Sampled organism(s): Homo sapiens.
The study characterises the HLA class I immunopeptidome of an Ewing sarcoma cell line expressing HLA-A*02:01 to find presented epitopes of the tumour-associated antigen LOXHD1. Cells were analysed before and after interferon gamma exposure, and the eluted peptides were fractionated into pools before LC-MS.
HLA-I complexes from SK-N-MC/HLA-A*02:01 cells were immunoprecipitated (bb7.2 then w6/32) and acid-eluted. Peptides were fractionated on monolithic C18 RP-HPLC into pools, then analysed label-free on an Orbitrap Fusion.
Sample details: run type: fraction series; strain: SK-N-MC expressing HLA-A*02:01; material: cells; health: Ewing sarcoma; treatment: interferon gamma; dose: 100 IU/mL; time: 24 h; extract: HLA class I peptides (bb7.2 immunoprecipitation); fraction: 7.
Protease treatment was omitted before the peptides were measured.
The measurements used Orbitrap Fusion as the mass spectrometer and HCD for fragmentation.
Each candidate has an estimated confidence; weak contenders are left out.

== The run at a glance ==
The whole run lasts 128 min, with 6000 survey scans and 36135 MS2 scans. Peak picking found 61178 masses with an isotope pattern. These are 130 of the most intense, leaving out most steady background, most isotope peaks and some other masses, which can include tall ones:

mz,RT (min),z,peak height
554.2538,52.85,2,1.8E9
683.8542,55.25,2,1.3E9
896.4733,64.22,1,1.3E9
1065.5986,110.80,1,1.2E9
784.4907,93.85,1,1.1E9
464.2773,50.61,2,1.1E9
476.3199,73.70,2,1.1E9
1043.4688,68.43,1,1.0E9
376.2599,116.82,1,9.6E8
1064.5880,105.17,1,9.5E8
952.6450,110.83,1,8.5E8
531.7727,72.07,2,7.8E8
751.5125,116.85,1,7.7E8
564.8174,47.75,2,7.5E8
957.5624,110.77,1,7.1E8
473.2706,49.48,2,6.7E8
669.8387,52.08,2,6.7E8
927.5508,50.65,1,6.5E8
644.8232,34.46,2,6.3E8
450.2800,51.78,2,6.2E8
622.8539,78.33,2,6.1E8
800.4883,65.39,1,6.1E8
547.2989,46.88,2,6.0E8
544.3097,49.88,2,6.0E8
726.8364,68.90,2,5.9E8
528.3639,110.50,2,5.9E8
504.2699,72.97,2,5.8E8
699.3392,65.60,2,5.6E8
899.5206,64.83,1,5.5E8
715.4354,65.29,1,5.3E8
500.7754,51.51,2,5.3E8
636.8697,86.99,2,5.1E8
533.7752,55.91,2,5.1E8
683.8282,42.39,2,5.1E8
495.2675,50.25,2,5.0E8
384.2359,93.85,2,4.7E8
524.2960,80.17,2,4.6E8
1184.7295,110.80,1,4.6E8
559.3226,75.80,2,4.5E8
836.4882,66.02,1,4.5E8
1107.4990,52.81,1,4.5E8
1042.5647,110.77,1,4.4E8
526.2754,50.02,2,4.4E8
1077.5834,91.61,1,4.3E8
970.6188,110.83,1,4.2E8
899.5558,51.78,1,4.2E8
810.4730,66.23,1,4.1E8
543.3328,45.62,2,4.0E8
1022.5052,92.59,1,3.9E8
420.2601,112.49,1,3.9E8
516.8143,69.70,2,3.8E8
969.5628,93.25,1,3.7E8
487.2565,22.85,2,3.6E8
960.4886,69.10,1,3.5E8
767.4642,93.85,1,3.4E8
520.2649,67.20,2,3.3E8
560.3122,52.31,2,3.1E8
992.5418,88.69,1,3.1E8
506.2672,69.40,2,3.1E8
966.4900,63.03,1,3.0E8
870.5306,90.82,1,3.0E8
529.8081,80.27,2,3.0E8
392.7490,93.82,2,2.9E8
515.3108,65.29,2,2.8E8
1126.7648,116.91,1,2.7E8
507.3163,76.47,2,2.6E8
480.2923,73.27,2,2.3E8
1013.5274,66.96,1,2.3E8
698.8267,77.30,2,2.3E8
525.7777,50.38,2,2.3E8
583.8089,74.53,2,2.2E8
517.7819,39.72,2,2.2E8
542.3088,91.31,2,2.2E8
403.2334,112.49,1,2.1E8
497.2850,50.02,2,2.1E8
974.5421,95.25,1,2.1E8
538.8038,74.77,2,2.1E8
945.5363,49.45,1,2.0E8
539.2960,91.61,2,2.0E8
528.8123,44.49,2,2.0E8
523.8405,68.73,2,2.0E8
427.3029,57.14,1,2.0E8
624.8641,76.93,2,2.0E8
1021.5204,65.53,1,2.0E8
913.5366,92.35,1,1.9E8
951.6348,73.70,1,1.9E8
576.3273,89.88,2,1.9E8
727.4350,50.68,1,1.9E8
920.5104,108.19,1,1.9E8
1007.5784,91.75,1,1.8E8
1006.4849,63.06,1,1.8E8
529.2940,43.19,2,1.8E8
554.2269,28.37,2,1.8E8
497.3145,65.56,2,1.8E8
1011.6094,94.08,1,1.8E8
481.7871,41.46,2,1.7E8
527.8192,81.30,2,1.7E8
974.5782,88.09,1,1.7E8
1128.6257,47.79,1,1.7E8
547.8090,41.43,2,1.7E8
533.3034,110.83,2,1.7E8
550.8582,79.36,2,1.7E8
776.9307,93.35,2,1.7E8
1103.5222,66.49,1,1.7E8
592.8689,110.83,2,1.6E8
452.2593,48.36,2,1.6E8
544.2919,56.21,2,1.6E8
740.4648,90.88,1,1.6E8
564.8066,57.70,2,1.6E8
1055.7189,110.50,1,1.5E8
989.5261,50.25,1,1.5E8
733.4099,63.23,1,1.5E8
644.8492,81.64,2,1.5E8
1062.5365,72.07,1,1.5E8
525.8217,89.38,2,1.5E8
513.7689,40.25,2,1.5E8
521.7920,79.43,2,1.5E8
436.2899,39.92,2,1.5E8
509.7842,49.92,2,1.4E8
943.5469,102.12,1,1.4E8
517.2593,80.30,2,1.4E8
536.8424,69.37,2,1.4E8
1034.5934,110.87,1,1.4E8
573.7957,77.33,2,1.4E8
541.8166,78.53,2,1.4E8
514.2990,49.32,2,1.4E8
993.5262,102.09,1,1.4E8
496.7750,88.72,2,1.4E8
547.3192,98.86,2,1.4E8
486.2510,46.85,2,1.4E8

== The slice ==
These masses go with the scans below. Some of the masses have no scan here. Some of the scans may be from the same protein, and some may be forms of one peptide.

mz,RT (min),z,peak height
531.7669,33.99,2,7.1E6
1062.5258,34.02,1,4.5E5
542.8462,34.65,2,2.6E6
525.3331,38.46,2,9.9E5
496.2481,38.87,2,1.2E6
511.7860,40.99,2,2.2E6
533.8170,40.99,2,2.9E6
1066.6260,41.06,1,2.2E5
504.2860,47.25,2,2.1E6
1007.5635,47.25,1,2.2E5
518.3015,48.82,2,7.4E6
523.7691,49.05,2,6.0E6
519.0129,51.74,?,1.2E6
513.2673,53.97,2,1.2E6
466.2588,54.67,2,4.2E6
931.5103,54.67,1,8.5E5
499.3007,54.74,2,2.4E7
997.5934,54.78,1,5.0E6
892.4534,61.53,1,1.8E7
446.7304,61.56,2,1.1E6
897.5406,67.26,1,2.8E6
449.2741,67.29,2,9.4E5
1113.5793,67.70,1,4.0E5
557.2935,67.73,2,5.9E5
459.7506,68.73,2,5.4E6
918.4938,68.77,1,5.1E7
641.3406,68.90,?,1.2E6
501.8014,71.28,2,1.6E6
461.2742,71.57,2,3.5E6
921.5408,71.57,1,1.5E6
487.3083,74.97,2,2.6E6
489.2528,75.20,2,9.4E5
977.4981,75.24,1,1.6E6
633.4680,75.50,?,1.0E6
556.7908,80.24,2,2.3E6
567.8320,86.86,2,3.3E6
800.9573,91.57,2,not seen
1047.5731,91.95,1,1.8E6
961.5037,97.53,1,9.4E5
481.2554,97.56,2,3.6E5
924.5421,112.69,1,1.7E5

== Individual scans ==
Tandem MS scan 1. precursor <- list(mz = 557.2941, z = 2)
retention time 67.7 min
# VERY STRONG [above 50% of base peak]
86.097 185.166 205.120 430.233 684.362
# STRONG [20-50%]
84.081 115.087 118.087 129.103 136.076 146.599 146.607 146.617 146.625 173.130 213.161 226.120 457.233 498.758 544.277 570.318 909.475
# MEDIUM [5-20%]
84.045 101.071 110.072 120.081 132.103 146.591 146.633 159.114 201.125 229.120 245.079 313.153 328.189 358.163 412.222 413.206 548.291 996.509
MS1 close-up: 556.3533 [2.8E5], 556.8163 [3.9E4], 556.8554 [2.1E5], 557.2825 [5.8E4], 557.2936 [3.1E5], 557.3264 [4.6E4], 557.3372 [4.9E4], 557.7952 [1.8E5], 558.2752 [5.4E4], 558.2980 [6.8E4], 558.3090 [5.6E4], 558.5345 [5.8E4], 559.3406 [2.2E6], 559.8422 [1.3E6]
Interpreted peaks: 118.087 y1 +V | 205.120 y2 +S | 430.233 y4 +PQ | 544.277 y5 +N | 213.161 b2 +VL | 328.189 b3 +D | 457.233 b4 +E | 570.318 b5 +I | 684.362 b6 +N | 909.475 b8 +PQ | 996.509 b9 +S | 412.222 y4-H2O | 413.206 y4-NH3 | 185.166 a2 | 548.291 precursor-H2O 2+ | 201.125 internal LD-CO | 226.120 internal PQ | 229.120 internal LD | 245.079 internal DE | 313.153 internal PQS | 358.163 internal LDE | 84.045 immonium E-H2O | 86.097 immonium L/I | 101.071 immonium Q
Match: VLDEINPQSV (99%)
From: MutS protein homolog 5 (MSH5, O43196)

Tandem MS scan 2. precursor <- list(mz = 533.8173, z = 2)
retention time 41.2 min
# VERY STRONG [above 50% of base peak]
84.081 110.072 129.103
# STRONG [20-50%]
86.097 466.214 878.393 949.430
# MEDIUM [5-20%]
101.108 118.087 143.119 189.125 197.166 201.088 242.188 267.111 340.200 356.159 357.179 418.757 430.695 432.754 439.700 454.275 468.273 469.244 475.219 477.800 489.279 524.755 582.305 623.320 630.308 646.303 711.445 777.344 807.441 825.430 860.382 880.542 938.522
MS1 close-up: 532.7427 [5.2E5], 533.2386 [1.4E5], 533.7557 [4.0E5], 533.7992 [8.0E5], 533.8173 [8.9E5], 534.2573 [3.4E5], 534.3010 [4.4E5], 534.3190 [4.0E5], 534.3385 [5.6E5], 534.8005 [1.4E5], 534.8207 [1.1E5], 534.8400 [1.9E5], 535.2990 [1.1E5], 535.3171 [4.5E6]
Interpreted peaks: 340.200 y3 +HAL | 469.244 y4 +E | 242.188 b2 +KL | 432.754 b7 2+ | 468.273 b8 2+ +A | 807.441 y7-H2O | 101.108 a1 | 84.081 immonium K-NH3 | 86.097 immonium L/I | 110.072 immonium H
Match: KLKDIEHAL (99%)
From: Torsin-1A (TOR1A, O14656)

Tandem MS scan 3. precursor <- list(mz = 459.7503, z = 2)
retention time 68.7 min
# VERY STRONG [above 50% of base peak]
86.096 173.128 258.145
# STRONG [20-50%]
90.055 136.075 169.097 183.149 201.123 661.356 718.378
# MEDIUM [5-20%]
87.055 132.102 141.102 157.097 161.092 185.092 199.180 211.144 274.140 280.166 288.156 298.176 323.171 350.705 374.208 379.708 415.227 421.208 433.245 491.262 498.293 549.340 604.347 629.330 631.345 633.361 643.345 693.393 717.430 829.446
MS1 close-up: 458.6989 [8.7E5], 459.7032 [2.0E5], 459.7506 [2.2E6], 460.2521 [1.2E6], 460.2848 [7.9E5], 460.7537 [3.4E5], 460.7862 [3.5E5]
Interpreted peaks: 90.055 y1 +A | 161.092 y2 +A | 258.145 y3 +P | 421.208 y4 +Y | 631.345 y6 +PI | 718.378 y7 +S | 201.123 b2 +SL | 288.156 b3 +S | 498.293 b5 +PI | 661.356 b6 +Y | 829.446 b8 +PA | 643.345 b6-H2O | 173.128 a2 | 633.361 a6 | 141.102 internal PA-CO | 157.097 internal SP-CO | 169.097 internal PA | 183.149 internal PI-CO | 185.092 internal SP | 211.144 internal PI | 280.166 internal LSP-H2O | 298.176 internal LSP | 374.208 internal PIY | 86.096 immonium L/I | 136.075 immonium Y
Match: SLSPIYPAA (99%)
From: DNA ligase 1 (LIG1, P18858)

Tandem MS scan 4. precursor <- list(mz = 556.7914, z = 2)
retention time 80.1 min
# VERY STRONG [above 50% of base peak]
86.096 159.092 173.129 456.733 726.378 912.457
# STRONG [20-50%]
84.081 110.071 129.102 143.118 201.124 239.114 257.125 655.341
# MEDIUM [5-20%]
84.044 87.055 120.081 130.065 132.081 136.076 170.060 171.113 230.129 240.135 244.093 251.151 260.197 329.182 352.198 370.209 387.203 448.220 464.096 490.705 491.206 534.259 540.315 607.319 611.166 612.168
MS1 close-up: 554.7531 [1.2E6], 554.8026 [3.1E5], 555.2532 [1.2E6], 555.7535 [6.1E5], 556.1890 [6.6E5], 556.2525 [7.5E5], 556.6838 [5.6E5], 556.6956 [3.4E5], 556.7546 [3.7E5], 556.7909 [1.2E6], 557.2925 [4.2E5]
Interpreted peaks: 257.125 y2 +HT | 370.209 y3 +I | 540.315 y5 +GL | 655.341 y6 +D | 726.378 y7 +A | 912.457 y8 +W | 456.733 y8 2+ | 201.124 b2 +SL | 387.203 b3 +W | 239.114 y2-H2O | 352.198 y3-H2O | 173.129 a2 | 143.118 internal GL-CO | 171.113 internal GL | 244.093 internal ADG | 251.151 internal IH | 86.096 immonium L/I | 110.071 immonium H | 159.092 immonium W
Match: SLWADGLIHT (99%)
From: Phosphatidylinositol-3,5-bisphosphate 3-phosphatase MTMR14 (MTMR14, Q8NCE2)

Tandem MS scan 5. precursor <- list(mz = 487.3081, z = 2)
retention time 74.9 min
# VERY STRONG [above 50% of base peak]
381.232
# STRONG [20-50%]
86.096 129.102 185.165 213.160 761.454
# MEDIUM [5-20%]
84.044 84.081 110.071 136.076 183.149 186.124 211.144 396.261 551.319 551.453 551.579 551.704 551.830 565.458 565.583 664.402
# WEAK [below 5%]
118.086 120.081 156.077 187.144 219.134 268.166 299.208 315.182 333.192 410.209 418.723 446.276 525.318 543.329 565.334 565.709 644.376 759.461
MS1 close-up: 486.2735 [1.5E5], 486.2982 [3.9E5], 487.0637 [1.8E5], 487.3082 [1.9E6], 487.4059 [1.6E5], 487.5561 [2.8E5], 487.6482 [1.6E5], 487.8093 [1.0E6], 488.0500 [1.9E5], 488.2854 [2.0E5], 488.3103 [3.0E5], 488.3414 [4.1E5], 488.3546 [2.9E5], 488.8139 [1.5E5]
Interpreted peaks: 118.086 y1 +V | 219.134 y2 +T | 551.319 y5 +GKF | 664.402 y6 +L | 761.454 y7 +P | 381.232 y7 2+ | 213.160 b2 +VL | 185.165 a2 | 183.149 internal LP-CO | 186.124 internal GK | 211.144 internal LP | 268.166 internal PLG | 299.208 internal LGK | 333.192 internal GKF | 396.261 internal PLGK | 446.276 internal LGKF | 543.329 internal PLGKF | 644.376 internal PLGKFT | 84.081 immonium K-NH3 | 86.096 immonium L/I | 120.081 immonium F
Match: VLPLGKFTV (99%)
From: Mini-chromosome maintenance complex-binding protein (MCMBP, Q9BTE3)

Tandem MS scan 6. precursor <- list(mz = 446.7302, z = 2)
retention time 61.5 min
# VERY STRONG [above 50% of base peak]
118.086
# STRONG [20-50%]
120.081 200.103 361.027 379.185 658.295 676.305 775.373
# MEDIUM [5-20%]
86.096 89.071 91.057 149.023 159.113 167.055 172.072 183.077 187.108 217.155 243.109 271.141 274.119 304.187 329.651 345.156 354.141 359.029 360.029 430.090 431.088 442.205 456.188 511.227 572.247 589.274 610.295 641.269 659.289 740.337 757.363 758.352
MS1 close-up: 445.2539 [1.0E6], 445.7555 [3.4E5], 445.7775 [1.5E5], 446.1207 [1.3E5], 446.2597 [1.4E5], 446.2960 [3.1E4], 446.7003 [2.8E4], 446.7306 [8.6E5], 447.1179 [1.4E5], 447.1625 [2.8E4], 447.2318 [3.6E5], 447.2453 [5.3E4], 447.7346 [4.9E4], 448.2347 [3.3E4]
Interpreted peaks: 118.086 y1 +V | 217.155 y2 +V | 304.187 y3 +S | 200.103 b2 +AQ | 271.141 b3 +A | 442.205 b5 +NG | 589.274 b6 +F | 676.305 b7 +S | 775.373 b8 +V | 183.077 b2-NH3 | 572.247 b6-NH3 | 658.295 b7-H2O | 757.363 b8-H2O | 758.352 b8-NH3 | 159.113 internal SV-CO | 172.072 internal NG | 187.108 internal SV | 243.109 internal ANG | 120.081 immonium F
Match: AQANGFSVV (99%)
From: Methionine aminopeptidase 1 (METAP1, P53582)

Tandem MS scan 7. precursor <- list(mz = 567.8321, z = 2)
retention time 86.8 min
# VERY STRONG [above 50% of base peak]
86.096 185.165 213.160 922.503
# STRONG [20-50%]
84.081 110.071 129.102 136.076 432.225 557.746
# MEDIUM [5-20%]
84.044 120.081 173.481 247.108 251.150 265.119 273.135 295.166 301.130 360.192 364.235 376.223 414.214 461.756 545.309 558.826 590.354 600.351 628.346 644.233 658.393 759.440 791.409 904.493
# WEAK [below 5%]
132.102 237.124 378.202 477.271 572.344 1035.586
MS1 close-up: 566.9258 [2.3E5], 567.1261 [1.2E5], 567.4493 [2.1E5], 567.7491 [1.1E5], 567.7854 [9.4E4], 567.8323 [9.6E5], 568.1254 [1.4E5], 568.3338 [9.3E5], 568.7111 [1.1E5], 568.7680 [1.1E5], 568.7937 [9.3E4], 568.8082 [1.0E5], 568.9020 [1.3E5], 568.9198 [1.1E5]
Interpreted peaks: 132.102 y1 +I | 295.166 y2 +Y | 432.225 y3 +H | 545.309 y4 +I | 658.393 y5 +L | 759.440 y6 +T | 922.503 y7 +Y | 461.756 y7 2+ | 1035.586 y8 +I | 213.160 b2 +VI | 376.223 b3 +Y | 477.271 b4 +T | 590.354 b5 +L | 414.214 y3-H2O | 904.493 y7-H2O | 572.344 b5-H2O | 185.165 a2 | 558.826 precursor-H2O 2+ | 237.124 internal YT-CO | 247.108 internal YT-H2O | 251.150 internal IH | 265.119 internal YT | 273.135 internal HY-CO | 301.130 internal HY | 360.192 internal IYT-H2O | 364.235 internal LIH | 378.202 internal IYT | 86.096 immonium L/I | 110.071 immonium H | 136.076 immonium Y
Match: VIYTLIHYI (99%)
From: Serine-protein kinase ATM (ATM, Q13315)

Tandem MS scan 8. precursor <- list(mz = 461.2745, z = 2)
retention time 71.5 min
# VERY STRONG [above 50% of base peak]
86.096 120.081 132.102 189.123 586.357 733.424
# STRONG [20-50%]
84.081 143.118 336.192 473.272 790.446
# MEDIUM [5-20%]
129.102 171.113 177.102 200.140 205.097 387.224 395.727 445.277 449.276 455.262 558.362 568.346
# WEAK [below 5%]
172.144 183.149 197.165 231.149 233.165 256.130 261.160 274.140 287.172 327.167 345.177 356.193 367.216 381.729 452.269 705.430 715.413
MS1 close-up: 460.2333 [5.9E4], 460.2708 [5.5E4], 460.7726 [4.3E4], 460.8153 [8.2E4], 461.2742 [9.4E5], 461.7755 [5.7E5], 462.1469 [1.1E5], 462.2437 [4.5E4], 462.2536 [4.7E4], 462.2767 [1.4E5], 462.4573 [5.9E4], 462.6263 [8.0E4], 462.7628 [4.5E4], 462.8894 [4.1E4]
Interpreted peaks: 132.102 y1 +L | 189.123 y2 +G | 336.192 y3 +F | 449.276 y4 +I | 200.140 b2 +KA | 287.172 b3 +S | 473.272 b5 +SV | 586.357 b6 +I | 733.424 b7 +F | 367.216 b7 2+ | 790.446 b8 +G | 395.727 b8 2+ | 171.113 y2-H2O | 356.193 b4-H2O | 455.262 b5-H2O | 568.346 b6-H2O | 715.413 b7-H2O | 172.144 a2 | 445.277 a5 | 558.362 a6 | 705.430 a7 | 452.269 precursor-H2O 2+ | 177.102 internal FG-CO | 205.097 internal FG | 233.165 internal IF-CO | 256.130 internal SSV-H2O | 261.160 internal IF | 274.140 internal SSV | 345.177 internal ASSV | 387.224 internal SSVI | 84.081 immonium K-NH3 | 86.096 immonium L/I | 120.081 immonium F
Match: KASSVIFGL (99%)
From: Integrin-linked kinase-associated serine/threonine phosphatase 2C (ILKAP, Q9H0C8)

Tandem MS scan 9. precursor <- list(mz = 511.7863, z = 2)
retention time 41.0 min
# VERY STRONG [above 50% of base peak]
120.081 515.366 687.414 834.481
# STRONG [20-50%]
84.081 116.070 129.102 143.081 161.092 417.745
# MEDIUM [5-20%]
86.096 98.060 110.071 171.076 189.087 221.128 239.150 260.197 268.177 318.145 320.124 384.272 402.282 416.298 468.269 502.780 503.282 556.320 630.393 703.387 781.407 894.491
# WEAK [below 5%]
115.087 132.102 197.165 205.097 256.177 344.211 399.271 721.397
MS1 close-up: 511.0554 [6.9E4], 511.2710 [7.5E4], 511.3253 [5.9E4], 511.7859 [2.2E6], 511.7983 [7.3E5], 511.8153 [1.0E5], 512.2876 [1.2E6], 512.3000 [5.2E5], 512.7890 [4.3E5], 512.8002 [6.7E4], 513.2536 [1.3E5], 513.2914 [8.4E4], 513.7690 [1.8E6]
Interpreted peaks: 132.102 y1 +L | 260.197 y2 +K | 416.298 y3 +R | 515.366 y4 +V | 630.393 y5 +D | 687.414 y6 +G | 344.211 y6 2+ | 834.481 y7 +F | 417.745 y7 2+ | 468.269 y8 2+ +T | 189.087 b2 +ST | 399.271 y3-NH3 | 171.076 b2-H2O | 318.145 b3-H2O | 161.092 a2 | 502.780 precursor-H2O 2+ | 205.097 internal FG | 256.177 internal VR | 320.124 internal FGD | 384.272 internal VRK | 84.081 immonium K-NH3 | 86.096 immonium L/I | 120.081 immonium F | 503.282 precursor-H2O 2+ isotope
Match: STFGDVRKL (99%)
From: Necdin (NDN, Q99608)

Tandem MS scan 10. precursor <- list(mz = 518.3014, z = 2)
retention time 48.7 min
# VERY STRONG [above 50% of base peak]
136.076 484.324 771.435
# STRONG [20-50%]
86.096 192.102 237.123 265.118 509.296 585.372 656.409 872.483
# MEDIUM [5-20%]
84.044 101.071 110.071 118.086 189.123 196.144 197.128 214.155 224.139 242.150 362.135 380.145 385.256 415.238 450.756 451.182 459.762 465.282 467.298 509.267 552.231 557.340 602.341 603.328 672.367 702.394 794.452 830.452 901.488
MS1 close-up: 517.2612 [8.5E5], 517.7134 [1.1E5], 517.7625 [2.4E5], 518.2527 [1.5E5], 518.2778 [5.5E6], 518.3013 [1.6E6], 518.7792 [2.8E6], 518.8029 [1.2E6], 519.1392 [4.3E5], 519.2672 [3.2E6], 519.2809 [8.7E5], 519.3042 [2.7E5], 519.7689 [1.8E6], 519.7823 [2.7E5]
Interpreted peaks: 118.086 y1 +V | 189.123 y2 +A | 794.452 y7 | 242.150 b2 +QL | 459.762 b8 2+ | 224.139 b2-H2O | 465.282 b4-H2O | 602.341 b5-H2O | 603.328 b5-NH3 | 702.394 b6-NH3 | 830.452 b7-NH3 | 415.238 b7-H2O 2+ | 901.488 b8-NH3 | 450.756 b8-H2O 2+ | 101.071 a1 | 214.155 a2 | 509.296 precursor-H2O 2+ | 84.044 immonium Q-NH3 | 86.096 immonium L/I | 110.071 immonium H
Match: QLLQHVQAV (90%)
From: Dynein axonemal assembly factor 5 (DNAAF5, Q86Y56)
Probable second peptide in the scan: YTDATPLRV, 2+, precursor 518.28. Ions: 265.118 b2 | 380.145 b3 | 451.182 b4 | 484.324 y4 | 552.231 b5 | 585.372 y5 | 656.409 y6 | 771.435 y7 | 872.483 y8

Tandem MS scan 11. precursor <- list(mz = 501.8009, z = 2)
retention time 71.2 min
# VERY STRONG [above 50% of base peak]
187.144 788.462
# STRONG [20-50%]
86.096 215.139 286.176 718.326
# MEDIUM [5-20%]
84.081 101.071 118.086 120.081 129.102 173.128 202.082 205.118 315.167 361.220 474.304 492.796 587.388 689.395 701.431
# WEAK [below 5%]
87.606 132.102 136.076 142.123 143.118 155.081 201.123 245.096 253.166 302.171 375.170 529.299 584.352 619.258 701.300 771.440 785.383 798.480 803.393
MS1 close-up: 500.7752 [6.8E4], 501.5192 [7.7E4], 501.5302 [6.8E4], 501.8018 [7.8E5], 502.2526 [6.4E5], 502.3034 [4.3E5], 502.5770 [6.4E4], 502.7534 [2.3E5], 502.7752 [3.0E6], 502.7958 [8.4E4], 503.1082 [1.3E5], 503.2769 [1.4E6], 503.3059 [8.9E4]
Interpreted peaks: 118.086 y1 +V | 205.118 y2 +S | 361.220 y3 +R | 474.304 y4 +L | 587.388 y5 +L | 701.431 y6 +N | 788.462 y7 +S | 215.139 b2 +TL | 302.171 b3 +S | 529.299 b5 +NL | 798.480 b7 +LR | 771.440 y7-NH3 | 187.144 a2 | 492.796 precursor-H2O 2+ | 173.128 internal LS-CO | 201.123 internal LS | 202.082 internal SN | 315.167 internal LSN | 86.096 immonium L/I
Match: TLSNLLRSV (99%)
From: DNA ligase 1 (LIG1, P18858)

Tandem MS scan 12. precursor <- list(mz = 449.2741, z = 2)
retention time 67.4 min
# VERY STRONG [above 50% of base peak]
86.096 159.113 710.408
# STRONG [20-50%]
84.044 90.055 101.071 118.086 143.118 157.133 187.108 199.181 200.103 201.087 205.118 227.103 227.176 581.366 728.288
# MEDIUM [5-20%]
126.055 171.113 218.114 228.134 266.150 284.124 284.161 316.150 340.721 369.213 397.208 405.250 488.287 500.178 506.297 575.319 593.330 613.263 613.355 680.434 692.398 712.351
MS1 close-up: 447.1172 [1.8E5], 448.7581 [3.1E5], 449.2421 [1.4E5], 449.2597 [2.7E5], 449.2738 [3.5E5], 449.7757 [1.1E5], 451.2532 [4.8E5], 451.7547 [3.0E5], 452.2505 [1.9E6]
Interpreted peaks: 90.055 y1 +A | 218.114 y2 +Q | 227.176 b2 +LL | 581.366 b6 | 680.434 b7 +V | 200.103 y2-H2O | 201.087 y2-NH3 | 199.181 a2 | 369.213 internal LAPS | 84.044 immonium Q-NH3 | 86.096 immonium L/I | 101.071 immonium Q
Match: LLAPSVVQA (95%)
From: Torsin-1A (TOR1A, O14656)
Probable second peptide in the scan: SVPPPLTSV, 2+, precursor 448.76. Ions: 118.086 y1 | 187.108 b2 | 205.118 y2 | 284.161 b3 | 613.355 y6 | 692.398 b7 | 710.408 y7

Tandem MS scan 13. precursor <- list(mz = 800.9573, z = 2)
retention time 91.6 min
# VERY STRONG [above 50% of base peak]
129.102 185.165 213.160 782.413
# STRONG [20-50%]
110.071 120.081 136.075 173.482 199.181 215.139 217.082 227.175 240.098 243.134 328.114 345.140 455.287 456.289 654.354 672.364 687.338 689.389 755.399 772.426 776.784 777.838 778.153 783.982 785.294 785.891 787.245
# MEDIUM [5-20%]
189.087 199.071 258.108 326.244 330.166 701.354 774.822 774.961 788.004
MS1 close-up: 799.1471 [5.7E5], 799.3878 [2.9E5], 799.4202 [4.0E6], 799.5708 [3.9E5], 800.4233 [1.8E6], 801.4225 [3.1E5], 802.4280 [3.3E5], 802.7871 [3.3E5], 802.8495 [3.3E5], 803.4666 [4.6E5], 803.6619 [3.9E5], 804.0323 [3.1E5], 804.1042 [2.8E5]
Interpreted peaks: -
Match: none found

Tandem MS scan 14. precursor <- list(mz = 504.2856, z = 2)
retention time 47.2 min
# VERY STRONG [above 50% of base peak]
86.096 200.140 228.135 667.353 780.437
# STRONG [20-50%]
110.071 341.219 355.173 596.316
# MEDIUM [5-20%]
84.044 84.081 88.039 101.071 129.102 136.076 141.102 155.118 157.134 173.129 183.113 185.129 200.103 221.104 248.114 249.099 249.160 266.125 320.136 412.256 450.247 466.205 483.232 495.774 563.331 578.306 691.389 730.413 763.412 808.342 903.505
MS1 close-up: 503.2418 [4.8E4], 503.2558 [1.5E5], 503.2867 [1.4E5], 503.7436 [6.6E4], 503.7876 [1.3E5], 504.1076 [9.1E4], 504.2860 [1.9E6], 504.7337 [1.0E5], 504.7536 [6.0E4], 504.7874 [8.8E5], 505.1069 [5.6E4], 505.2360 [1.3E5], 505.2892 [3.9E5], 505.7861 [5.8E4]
Interpreted peaks: 355.173 y3 +HQA | 483.232 y4 +Q | 596.316 y5 +I | 667.353 y6 +A | 780.437 y7 +L | 228.135 b2 +NL | 341.219 b3 +L | 412.256 b4 +A | 200.103 y2-H2O | 466.205 y4-NH3 | 763.412 y7-NH3 | 200.140 a2 | 495.774 precursor-NH3 2+ | 157.134 internal LA-CO | 185.129 internal LA | 266.125 internal QH | 450.247 internal AIQH | 84.044 immonium Q-NH3 | 86.096 immonium L/I | 101.071 immonium Q | 110.071 immonium H
Match: NLLAIQHQA (99%)
From: Angiomotin-like protein 1 (AMOTL1, Q8IY63)

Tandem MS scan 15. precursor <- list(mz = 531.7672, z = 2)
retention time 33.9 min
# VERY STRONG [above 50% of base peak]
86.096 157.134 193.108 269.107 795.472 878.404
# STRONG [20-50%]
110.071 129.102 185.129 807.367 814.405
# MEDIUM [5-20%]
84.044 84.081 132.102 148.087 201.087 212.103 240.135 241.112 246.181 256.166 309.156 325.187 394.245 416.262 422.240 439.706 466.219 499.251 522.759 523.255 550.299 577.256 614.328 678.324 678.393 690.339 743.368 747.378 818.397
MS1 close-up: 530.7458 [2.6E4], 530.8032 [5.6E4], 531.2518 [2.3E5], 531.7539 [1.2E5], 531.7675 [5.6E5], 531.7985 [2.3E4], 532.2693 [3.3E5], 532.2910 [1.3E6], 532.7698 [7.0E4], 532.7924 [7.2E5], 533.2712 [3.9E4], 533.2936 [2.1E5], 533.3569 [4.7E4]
Interpreted peaks: 132.102 y1 +L | 416.262 y3 +RQ | 678.324 y5 +M(ox)D | 807.367 y6 +E | 878.404 y7 +A | 439.706 y7 2+ | 185.129 b2 +AL | 256.166 b3 +A | 466.219 b8 2+ | 614.328 y5-CH4SO | 743.368 y6-CH4SO | 814.405 y7-CH4SO | 157.134 a2 | 522.759 precursor-H2O 2+ | 523.255 precursor-NH3 2+ | 84.044 immonium E-H2O | 86.096 immonium L/I
Match: ALAEM(ox)DRQL (99%)
From: Diacylglycerol kinase delta (DGKD, Q16760)
Probable second peptide in the scan: HMPPNLQKV, 2+, precursor 532.29. Ions: 246.181 y2 | 269.107 b2 | 577.256 b5 | 690.339 b6 | 795.472 y7 | 818.397 b7

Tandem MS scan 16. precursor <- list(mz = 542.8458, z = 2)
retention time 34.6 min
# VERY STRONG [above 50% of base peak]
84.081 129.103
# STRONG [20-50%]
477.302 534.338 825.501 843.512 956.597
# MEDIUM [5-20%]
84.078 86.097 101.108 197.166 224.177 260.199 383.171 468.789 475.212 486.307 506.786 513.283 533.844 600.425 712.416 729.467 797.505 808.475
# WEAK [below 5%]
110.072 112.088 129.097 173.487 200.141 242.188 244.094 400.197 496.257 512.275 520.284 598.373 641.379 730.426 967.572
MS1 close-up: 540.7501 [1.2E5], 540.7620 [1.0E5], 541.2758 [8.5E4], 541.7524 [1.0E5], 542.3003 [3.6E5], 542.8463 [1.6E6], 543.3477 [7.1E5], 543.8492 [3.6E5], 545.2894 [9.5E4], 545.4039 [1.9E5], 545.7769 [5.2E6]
Interpreted peaks: 260.199 y2 +KL | 600.425 y5 +RLA | 729.467 y6 +E | 843.512 y7 +N | 956.597 y8 +L | 242.188 b2 +KL | 641.379 b5 +NER | 825.501 b7 +LA | 477.302 b8 2+ +K | 224.177 b2-H2O | 808.475 b7-NH3 | 468.789 b8-NH3 2+ | 101.108 a1 | 797.505 a7 | 533.844 precursor-H2O 2+ | 534.338 precursor-NH3 2+ | 200.141 internal AK | 244.094 internal NE | 400.197 internal NER | 513.283 internal LNER | 84.081 immonium K-NH3 | 86.097 immonium L/I | 112.088 immonium R-NH3
Match: KLNERLAKL (99%)
From: 60 kDa heat shock protein, mitochondrial (HSPD1, P10809)

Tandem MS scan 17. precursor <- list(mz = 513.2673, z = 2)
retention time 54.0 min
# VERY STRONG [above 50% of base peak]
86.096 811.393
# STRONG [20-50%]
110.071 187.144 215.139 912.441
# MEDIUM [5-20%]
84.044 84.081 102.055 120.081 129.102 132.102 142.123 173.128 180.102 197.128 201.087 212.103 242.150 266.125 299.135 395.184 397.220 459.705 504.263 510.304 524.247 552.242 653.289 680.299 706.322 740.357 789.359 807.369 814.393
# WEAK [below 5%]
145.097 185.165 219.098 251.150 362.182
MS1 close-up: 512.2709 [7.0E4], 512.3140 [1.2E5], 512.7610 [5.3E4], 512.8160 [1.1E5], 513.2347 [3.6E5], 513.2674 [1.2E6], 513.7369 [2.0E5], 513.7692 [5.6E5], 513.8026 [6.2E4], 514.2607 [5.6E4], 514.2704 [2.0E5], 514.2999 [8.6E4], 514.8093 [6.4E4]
Interpreted peaks: 132.102 y1 +L | 397.220 y3 +HQ | 510.304 y4 +L | 740.357 y6 +DD | 811.393 y7 +A | 912.441 y8 +T | 215.139 b2 +IT | 242.150 y2-H2O | 197.128 b2-H2O | 187.144 a2 | 504.263 precursor-H2O 2+ | 251.150 internal LH | 266.125 internal HQ | 84.044 immonium Q-NH3 | 86.096 immonium L/I | 110.071 immonium H
Match: ITADDLHQL (99%)
From: Mini-chromosome maintenance complex-binding protein (MCMBP, Q9BTE3)

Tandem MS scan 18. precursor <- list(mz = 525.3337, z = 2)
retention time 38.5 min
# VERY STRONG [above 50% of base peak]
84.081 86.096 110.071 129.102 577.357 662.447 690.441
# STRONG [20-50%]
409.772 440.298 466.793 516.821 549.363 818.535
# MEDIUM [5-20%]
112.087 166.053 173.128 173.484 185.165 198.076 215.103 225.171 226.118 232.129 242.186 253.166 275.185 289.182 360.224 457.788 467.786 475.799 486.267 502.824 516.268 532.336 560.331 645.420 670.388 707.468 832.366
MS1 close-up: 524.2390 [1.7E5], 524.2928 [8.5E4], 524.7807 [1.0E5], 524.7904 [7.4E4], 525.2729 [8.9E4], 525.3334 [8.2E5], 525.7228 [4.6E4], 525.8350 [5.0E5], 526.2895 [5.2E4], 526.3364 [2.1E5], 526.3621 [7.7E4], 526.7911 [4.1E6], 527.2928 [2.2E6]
Interpreted peaks: 232.129 y2 +NV | 360.224 y3 +K | 440.298 b4 | 577.357 b5 +H | 289.182 b5 2+ | 690.441 b6 +I | 818.535 b7 +K | 409.772 b7 2+ | 466.793 b8 2+ +N | 215.103 y2-NH3 | 253.166 b2-NH3 | 560.331 b5-NH3 | 457.788 b8-H2O 2+ | 549.363 a5 | 662.447 a6 | 516.821 precursor-NH3 2+ | 242.186 internal IK | 84.081 immonium K-NH3 | 86.096 immonium L/I | 110.071 immonium H | 112.087 immonium R-NH3
Match: RLLGHIKNV (99%)
From: MutS protein homolog 5 (MSH5, O43196)

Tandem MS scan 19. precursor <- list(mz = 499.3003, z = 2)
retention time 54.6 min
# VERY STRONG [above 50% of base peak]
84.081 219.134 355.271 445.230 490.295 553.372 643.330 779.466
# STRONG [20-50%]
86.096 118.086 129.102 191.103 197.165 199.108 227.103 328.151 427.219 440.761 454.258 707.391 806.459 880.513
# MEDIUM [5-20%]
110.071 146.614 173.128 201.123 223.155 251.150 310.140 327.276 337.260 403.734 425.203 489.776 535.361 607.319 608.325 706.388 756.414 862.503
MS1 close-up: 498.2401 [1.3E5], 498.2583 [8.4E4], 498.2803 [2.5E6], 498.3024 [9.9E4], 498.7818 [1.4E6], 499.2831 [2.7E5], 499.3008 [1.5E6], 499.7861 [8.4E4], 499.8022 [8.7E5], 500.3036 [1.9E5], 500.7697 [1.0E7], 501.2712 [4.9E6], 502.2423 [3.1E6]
Interpreted peaks: 118.086 y1 +V | 219.134 y2 +T | 445.230 y4 +PE | 643.330 y6 +PT | 756.414 y7 +L | 355.271 b3 +KIL | 553.372 b5 +PT | 779.466 b7 +PE | 880.513 b8 +T | 440.761 b8 2+ | 201.123 y2-H2O | 427.219 y4-H2O | 337.260 b3-H2O | 535.361 b5-H2O | 862.503 b8-H2O | 327.276 a3 | 490.295 precursor-H2O 2+ | 199.108 internal PT | 227.103 internal PE | 310.140 internal TPE-H2O | 328.151 internal TPE | 425.203 internal PTPE | 84.081 immonium K-NH3 | 86.096 immonium L/I
Match: KILPTPETV (99%)
From: Serine-protein kinase ATM (ATM, Q13315)

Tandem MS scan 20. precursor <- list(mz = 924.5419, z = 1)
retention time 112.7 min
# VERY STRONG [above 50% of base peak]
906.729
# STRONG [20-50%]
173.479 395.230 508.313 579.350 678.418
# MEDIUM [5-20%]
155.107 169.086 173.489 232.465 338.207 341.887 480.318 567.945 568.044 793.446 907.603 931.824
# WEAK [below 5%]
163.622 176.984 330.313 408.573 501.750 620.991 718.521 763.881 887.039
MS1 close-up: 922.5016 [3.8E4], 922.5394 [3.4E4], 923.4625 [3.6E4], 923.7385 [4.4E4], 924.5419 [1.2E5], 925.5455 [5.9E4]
Interpreted peaks: 338.207 b3 +(pyro)-QLL | 395.230 b4 +G | 508.313 b5 +L | 579.350 b6 +A | 678.418 b7 +V | 793.446 b8 +D | 480.318 a5
Match: (pyro)-QLLGLAVDL (98%)
From: Dynein axonemal assembly factor 5 (DNAAF5, Q86Y56)

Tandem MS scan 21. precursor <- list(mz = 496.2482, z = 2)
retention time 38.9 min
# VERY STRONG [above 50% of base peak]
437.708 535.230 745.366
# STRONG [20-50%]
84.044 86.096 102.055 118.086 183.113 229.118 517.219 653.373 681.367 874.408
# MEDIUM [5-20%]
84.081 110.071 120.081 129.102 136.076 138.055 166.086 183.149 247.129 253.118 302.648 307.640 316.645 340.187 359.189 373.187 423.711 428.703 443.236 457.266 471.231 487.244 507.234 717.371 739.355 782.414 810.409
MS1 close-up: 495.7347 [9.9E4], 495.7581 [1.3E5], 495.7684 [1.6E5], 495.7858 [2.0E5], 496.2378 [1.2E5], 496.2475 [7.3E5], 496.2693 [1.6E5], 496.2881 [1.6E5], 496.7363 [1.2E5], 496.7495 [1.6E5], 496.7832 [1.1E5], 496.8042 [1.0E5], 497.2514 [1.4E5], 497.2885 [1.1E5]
Interpreted peaks: 118.086 y1 +V | 247.129 y2 +E | 457.266 y4 +PL | 535.230 b5 | 316.645 b6 2+ +P | 745.366 b7 +L | 373.187 b7 2+ | 874.408 b8 +E | 437.708 b8 2+ | 229.118 y2-H2O | 471.231 b5-CH4SO | 517.219 b5-H2O | 307.640 b6-H2O 2+ | 681.367 b7-CH4SO | 810.409 b8-CH4SO | 428.703 b8-H2O 2+ | 507.234 a5 | 717.371 a7 | 487.244 precursor-H2O 2+ | 340.187 internal PLE | 84.044 immonium E-H2O | 86.096 immonium L/I | 102.055 immonium E
Match: RM(ox)GSSPLEV (99%)
From: Phosphatidylinositol-3,5-bisphosphate 3-phosphatase MTMR14 (MTMR14, Q8NCE2)

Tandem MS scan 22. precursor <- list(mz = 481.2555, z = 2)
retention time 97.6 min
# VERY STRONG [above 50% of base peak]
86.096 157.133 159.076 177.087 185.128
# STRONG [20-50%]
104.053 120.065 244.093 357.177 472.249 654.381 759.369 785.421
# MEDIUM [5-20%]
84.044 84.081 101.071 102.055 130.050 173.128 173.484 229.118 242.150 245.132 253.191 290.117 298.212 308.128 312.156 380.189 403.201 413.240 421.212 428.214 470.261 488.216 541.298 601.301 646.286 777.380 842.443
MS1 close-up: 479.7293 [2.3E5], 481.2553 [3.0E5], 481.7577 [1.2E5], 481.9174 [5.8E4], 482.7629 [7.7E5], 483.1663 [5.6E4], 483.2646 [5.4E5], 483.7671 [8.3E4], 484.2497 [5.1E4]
Interpreted peaks: 120.065 y1 +T | 177.087 y2 +G | 308.128 y3 +M | 421.212 y4 +L | 777.380 y7 +LDQ | 185.128 b2 +AL | 298.212 b3 +L | 413.240 b4 +D | 541.298 b5 +Q | 654.381 b6 +L | 785.421 b7 +M | 842.443 b8 +G | 102.055 y1-H2O | 159.076 y2-H2O | 290.117 y3-H2O | 403.201 y4-H2O | 646.286 y6-H2O | 759.369 y7-H2O | 157.133 a2 | 472.249 precursor-H2O 2+ | 229.118 internal LD | 242.150 internal QL | 244.093 internal DQ | 245.132 internal LM | 357.177 internal LDQ | 470.261 internal LLDQ | 488.216 internal DQLM | 84.044 immonium Q-NH3 | 86.096 immonium L/I | 101.071 immonium Q | 104.053 immonium M
Match: ALLDQLMGT (99%)
From: Putative RNA-binding protein Luc7-like 1 (LUC7L, Q9NQ29)

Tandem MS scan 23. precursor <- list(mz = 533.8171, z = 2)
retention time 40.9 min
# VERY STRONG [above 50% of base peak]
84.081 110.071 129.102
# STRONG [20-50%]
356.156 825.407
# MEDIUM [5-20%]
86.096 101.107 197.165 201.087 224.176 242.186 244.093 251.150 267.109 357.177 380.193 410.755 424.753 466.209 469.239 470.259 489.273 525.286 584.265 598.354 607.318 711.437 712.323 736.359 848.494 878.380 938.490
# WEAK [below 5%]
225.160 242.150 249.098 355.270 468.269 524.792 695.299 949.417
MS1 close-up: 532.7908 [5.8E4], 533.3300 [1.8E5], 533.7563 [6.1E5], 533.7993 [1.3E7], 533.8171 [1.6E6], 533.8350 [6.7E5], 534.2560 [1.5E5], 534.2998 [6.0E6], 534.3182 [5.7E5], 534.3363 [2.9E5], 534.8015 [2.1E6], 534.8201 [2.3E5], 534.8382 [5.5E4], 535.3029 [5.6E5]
Interpreted peaks: 356.156 y3 +EHA | 469.239 y4 +I | 584.265 y5 +D | 242.186 b2 +IK | 355.270 b3 +L | 468.269 y8-H2O 2+ | 224.176 b2-H2O | 225.160 b2-NH3 | 380.193 internal IEH | 84.081 immonium K-NH3 | 86.096 immonium L/I | 101.107 immonium K | 110.071 immonium H
Match: IKLKDIEHA (80%); or KLKDIEHAL (10%)
The fragments do not clearly separate these candidates.
Probable second peptide in the scan: KLLQDLHEA, 2+, precursor 533.80. Ions: 598.354 b5 | 711.437 b6 | 712.323 y6 | 825.407 y7 | 848.494 b7 | 938.490 y8

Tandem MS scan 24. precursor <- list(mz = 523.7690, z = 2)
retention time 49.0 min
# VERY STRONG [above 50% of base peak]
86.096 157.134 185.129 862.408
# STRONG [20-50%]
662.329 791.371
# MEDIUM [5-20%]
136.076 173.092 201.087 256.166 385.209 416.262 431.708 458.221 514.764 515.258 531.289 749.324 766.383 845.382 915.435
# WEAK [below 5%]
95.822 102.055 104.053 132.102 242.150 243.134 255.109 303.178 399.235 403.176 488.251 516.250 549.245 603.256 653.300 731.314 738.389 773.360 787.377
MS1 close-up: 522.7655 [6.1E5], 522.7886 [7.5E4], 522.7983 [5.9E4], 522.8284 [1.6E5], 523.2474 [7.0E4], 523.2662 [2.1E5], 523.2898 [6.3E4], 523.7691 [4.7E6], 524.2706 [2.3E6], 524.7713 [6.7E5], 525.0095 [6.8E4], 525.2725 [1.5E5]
Compared with scan 15, this peptide measures about 16.00 Da lighter. Recurring here: scan 15's b2, b3, y1 and y3. Moved by the same mass, divided by the ion's charge: scan 15's b8 2+ to 458.221, y5 to 662.329, y6 to 791.371, y7 to 862.408, y7 2+ to 431.708.
Interpreted peaks: 132.102 y1 +L | 416.262 y3 +RQ | 531.289 y4 +D | 662.329 y5 +M | 791.371 y6 +E | 862.408 y7 +A | 431.708 y7 2+ | 488.251 y8 2+ +L | 185.129 b2 +AL | 256.166 b3 +A | 385.209 b4 +E | 516.250 b5 +M | 787.377 b7 +DR | 915.435 b8 +Q | 458.221 b8 2+ | 242.150 y2-H2O | 243.134 y2-NH3 | 399.235 y3-NH3 | 773.360 y6-H2O | 845.382 y7-NH3 | 157.134 a2 | 514.764 precursor-H2O 2+ | 515.258 precursor-NH3 2+ | 173.092 internal AE-CO | 201.087 internal AE | 403.176 internal MDR | 86.096 immonium L/I | 102.055 immonium E | 104.053 immonium M
Match: ALAEMDRQL (99%)
From: Diacylglycerol kinase delta (DGKD, Q16760)

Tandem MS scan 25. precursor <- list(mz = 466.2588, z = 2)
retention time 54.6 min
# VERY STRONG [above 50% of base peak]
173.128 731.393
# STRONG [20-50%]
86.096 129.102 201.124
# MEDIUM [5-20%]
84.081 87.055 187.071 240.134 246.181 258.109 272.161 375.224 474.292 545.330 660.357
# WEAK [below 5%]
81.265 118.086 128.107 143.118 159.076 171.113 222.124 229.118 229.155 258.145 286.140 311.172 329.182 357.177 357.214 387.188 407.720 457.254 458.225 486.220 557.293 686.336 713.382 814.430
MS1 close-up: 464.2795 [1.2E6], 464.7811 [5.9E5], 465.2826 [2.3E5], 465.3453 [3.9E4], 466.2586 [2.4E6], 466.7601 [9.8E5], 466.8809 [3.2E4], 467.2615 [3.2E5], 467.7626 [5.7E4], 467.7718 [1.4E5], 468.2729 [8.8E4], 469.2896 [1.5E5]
Interpreted peaks: 118.086 y1 +V | 246.181 y2 +K | 375.224 y3 +E | 474.292 y4 +V | 545.330 y5 +A | 660.357 y6 +D | 731.393 y7 +A | 201.124 b2 +SL | 272.161 b3 +A | 387.188 b4 +D | 458.225 b5 +A | 557.293 b6 +V | 686.336 b7 +E | 814.430 b8 +K | 407.720 b8 2+ | 229.155 y2-NH3 | 357.214 y3-H2O | 713.382 y7-H2O | 173.128 a2 | 457.254 precursor-H2O 2+ | 143.118 internal AV-CO | 159.076 internal AD-CO | 171.113 internal AV | 187.071 internal AD | 229.118 internal VE | 240.134 internal EK-H2O | 258.109 internal ADA | 258.145 internal EK | 286.140 internal DAV | 357.177 internal ADAV | 84.081 immonium K-NH3 | 86.096 immonium L/I
Match: SLADAVEKV (99%)
From: Coiled-coil domain-containing protein 122 (CCDC122, Q5T0U0)

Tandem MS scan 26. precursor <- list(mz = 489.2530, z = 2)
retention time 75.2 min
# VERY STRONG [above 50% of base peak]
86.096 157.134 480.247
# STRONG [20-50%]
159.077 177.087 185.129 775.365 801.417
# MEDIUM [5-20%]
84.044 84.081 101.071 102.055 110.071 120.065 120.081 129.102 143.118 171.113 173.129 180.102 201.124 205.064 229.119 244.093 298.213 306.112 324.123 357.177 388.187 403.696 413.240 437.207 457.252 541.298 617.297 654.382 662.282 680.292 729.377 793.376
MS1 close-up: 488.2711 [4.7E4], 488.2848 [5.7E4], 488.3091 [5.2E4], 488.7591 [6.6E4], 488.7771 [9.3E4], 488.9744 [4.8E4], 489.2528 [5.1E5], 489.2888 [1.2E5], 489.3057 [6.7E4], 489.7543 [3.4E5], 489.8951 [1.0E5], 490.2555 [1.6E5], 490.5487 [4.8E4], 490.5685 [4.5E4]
Relative to scan 22, the neutral mass is about 16.00 Da heavier. Shared peaks include scan 22's b2, b3, b4, b5, b6, y1 and y2. Shifted by that mass: scan 22's b7 to 801.417, y3 to 324.123, y4 to 437.207, y7 to 793.376.
Interpreted peaks: 120.065 y1 +T | 177.087 y2 +G | 324.123 y3 +M(ox) | 437.207 y4 +L | 680.292 y6 +DQ | 793.376 y7 +L | 185.129 b2 +AL | 298.213 b3 +L | 413.240 b4 +D | 541.298 b5 +Q | 654.382 b6 +L | 801.417 b7 +M(ox) | 102.055 y1-H2O | 159.077 y2-H2O | 306.112 y3-H2O | 662.282 y6-H2O | 729.377 y7-CH4SO | 775.365 y7-H2O | 157.134 a2 | 457.252 precursor-CH4SO 2+ | 480.247 precursor-H2O 2+ | 201.124 internal LD-CO | 205.064 internal M(ox)G | 229.119 internal LD | 244.093 internal DQ | 357.177 internal LDQ | 84.044 immonium Q-NH3 | 86.096 immonium L/I | 101.071 immonium Q
Match: ALLDQLM(ox)GT (99%)
From: Putative RNA-binding protein Luc7-like 1 (LUC7L, Q9NQ29)

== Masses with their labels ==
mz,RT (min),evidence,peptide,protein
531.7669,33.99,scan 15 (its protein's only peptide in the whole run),ALAEM(ox)DRQL,DGKD (rests on one peptide)
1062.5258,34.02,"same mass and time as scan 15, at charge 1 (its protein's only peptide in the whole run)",ALAEM(ox)DRQL,DGKD (rests on one peptide)
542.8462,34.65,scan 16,KLNERLAKL,HSPD1
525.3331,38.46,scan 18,RLLGHIKNV,MSH5
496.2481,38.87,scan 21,RM(ox)GSSPLEV,MTMR14
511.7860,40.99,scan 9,STFGDVRKL,NDN
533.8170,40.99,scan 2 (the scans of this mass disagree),KLKDIEHAL,TOR1A
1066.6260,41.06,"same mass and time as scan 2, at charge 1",KLKDIEHAL,TOR1A
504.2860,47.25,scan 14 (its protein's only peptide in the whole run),NLLAIQHQA,AMOTL1 (rests on one peptide)
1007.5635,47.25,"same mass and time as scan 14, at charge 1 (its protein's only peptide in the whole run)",NLLAIQHQA,AMOTL1 (rests on one peptide)
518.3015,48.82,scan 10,QLLQHVQAV,DNAAF5
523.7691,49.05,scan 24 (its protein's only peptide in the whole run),ALAEMDRQL,DGKD (rests on one peptide)
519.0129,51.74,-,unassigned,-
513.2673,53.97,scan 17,ITADDLHQL,MCMBP
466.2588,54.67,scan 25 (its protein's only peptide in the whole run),SLADAVEKV,CCDC122 (rests on one peptide)
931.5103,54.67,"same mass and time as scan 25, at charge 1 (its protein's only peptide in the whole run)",SLADAVEKV,CCDC122 (rests on one peptide)
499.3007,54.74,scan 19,KILPTPETV,ATM
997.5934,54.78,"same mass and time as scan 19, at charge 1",KILPTPETV,ATM
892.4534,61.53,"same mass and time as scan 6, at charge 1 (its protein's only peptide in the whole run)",AQANGFSVV,METAP1 (rests on one peptide)
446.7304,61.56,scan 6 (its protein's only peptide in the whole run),AQANGFSVV,METAP1 (rests on one peptide)
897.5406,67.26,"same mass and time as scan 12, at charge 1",LLAPSVVQA,TOR1A
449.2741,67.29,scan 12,LLAPSVVQA,TOR1A
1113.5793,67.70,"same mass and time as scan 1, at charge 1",VLDEINPQSV,MSH5
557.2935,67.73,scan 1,VLDEINPQSV,MSH5
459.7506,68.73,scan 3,SLSPIYPAA,LIG1
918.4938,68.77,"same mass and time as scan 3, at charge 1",SLSPIYPAA,LIG1
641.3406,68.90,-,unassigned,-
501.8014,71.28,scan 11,TLSNLLRSV,LIG1
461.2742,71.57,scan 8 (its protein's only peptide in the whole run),KASSVIFGL,ILKAP (rests on one peptide)
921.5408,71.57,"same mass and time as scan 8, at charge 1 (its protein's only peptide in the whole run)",KASSVIFGL,ILKAP (rests on one peptide)
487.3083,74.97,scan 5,VLPLGKFTV,MCMBP
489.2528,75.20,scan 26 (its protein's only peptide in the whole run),ALLDQLM(ox)GT,LUC7L (rests on one peptide)
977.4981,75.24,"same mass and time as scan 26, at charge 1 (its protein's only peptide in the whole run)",ALLDQLM(ox)GT,LUC7L (rests on one peptide)
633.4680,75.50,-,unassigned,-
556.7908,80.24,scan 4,SLWADGLIHT,MTMR14
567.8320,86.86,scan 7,VIYTLIHYI,ATM
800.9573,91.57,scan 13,unassigned,-
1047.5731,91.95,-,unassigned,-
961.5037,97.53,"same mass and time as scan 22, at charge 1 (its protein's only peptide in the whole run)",ALLDQLMGT,LUC7L (rests on one peptide)
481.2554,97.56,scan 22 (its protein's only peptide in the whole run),ALLDQLMGT,LUC7L (rests on one peptide)
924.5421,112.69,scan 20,(pyro)-QLLGLAVDL,DNAAF5

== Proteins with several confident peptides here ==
- Scans 1 and 18: 2 peptides of MutS protein homolog 5 (MSH5, O43196). These scans cover residues 91-100 and 308-316 of its 834 residues.
- Scans 2 and 12: 2 peptides of Torsin-1A (TOR1A, O14656). These scans cover residues 12-20 and 232-240 of its 332 residues.
- Scans 3 and 11: 2 peptides of DNA ligase 1 (LIG1, P18858). These scans cover residues 311-319 and 850-858 of its 919 residues.
- Scans 4 and 21: 2 peptides of Phosphatidylinositol-3,5-bisphosphate 3-phosphatase MTMR14 (MTMR14, Q8NCE2). These scans cover residues 347-356 and 526-534 of its 650 residues.
- Scans 5 and 17: 2 peptides of Mini-chromosome maintenance complex-binding protein (MCMBP, Q9BTE3). These scans cover residues 383-391 and 588-596 of its 642 residues.
- Scans 7 and 19: 2 peptides of Serine-protein kinase ATM (ATM, Q13315). These scans cover residues 1468-1476 and 2898-2906 of its 3056 residues.
- Scans 10 and 20: 2 peptides of Dynein axonemal assembly factor 5 (DNAAF5, Q86Y56). These scans cover residues 147-155 and 843-851 of its 855 residues.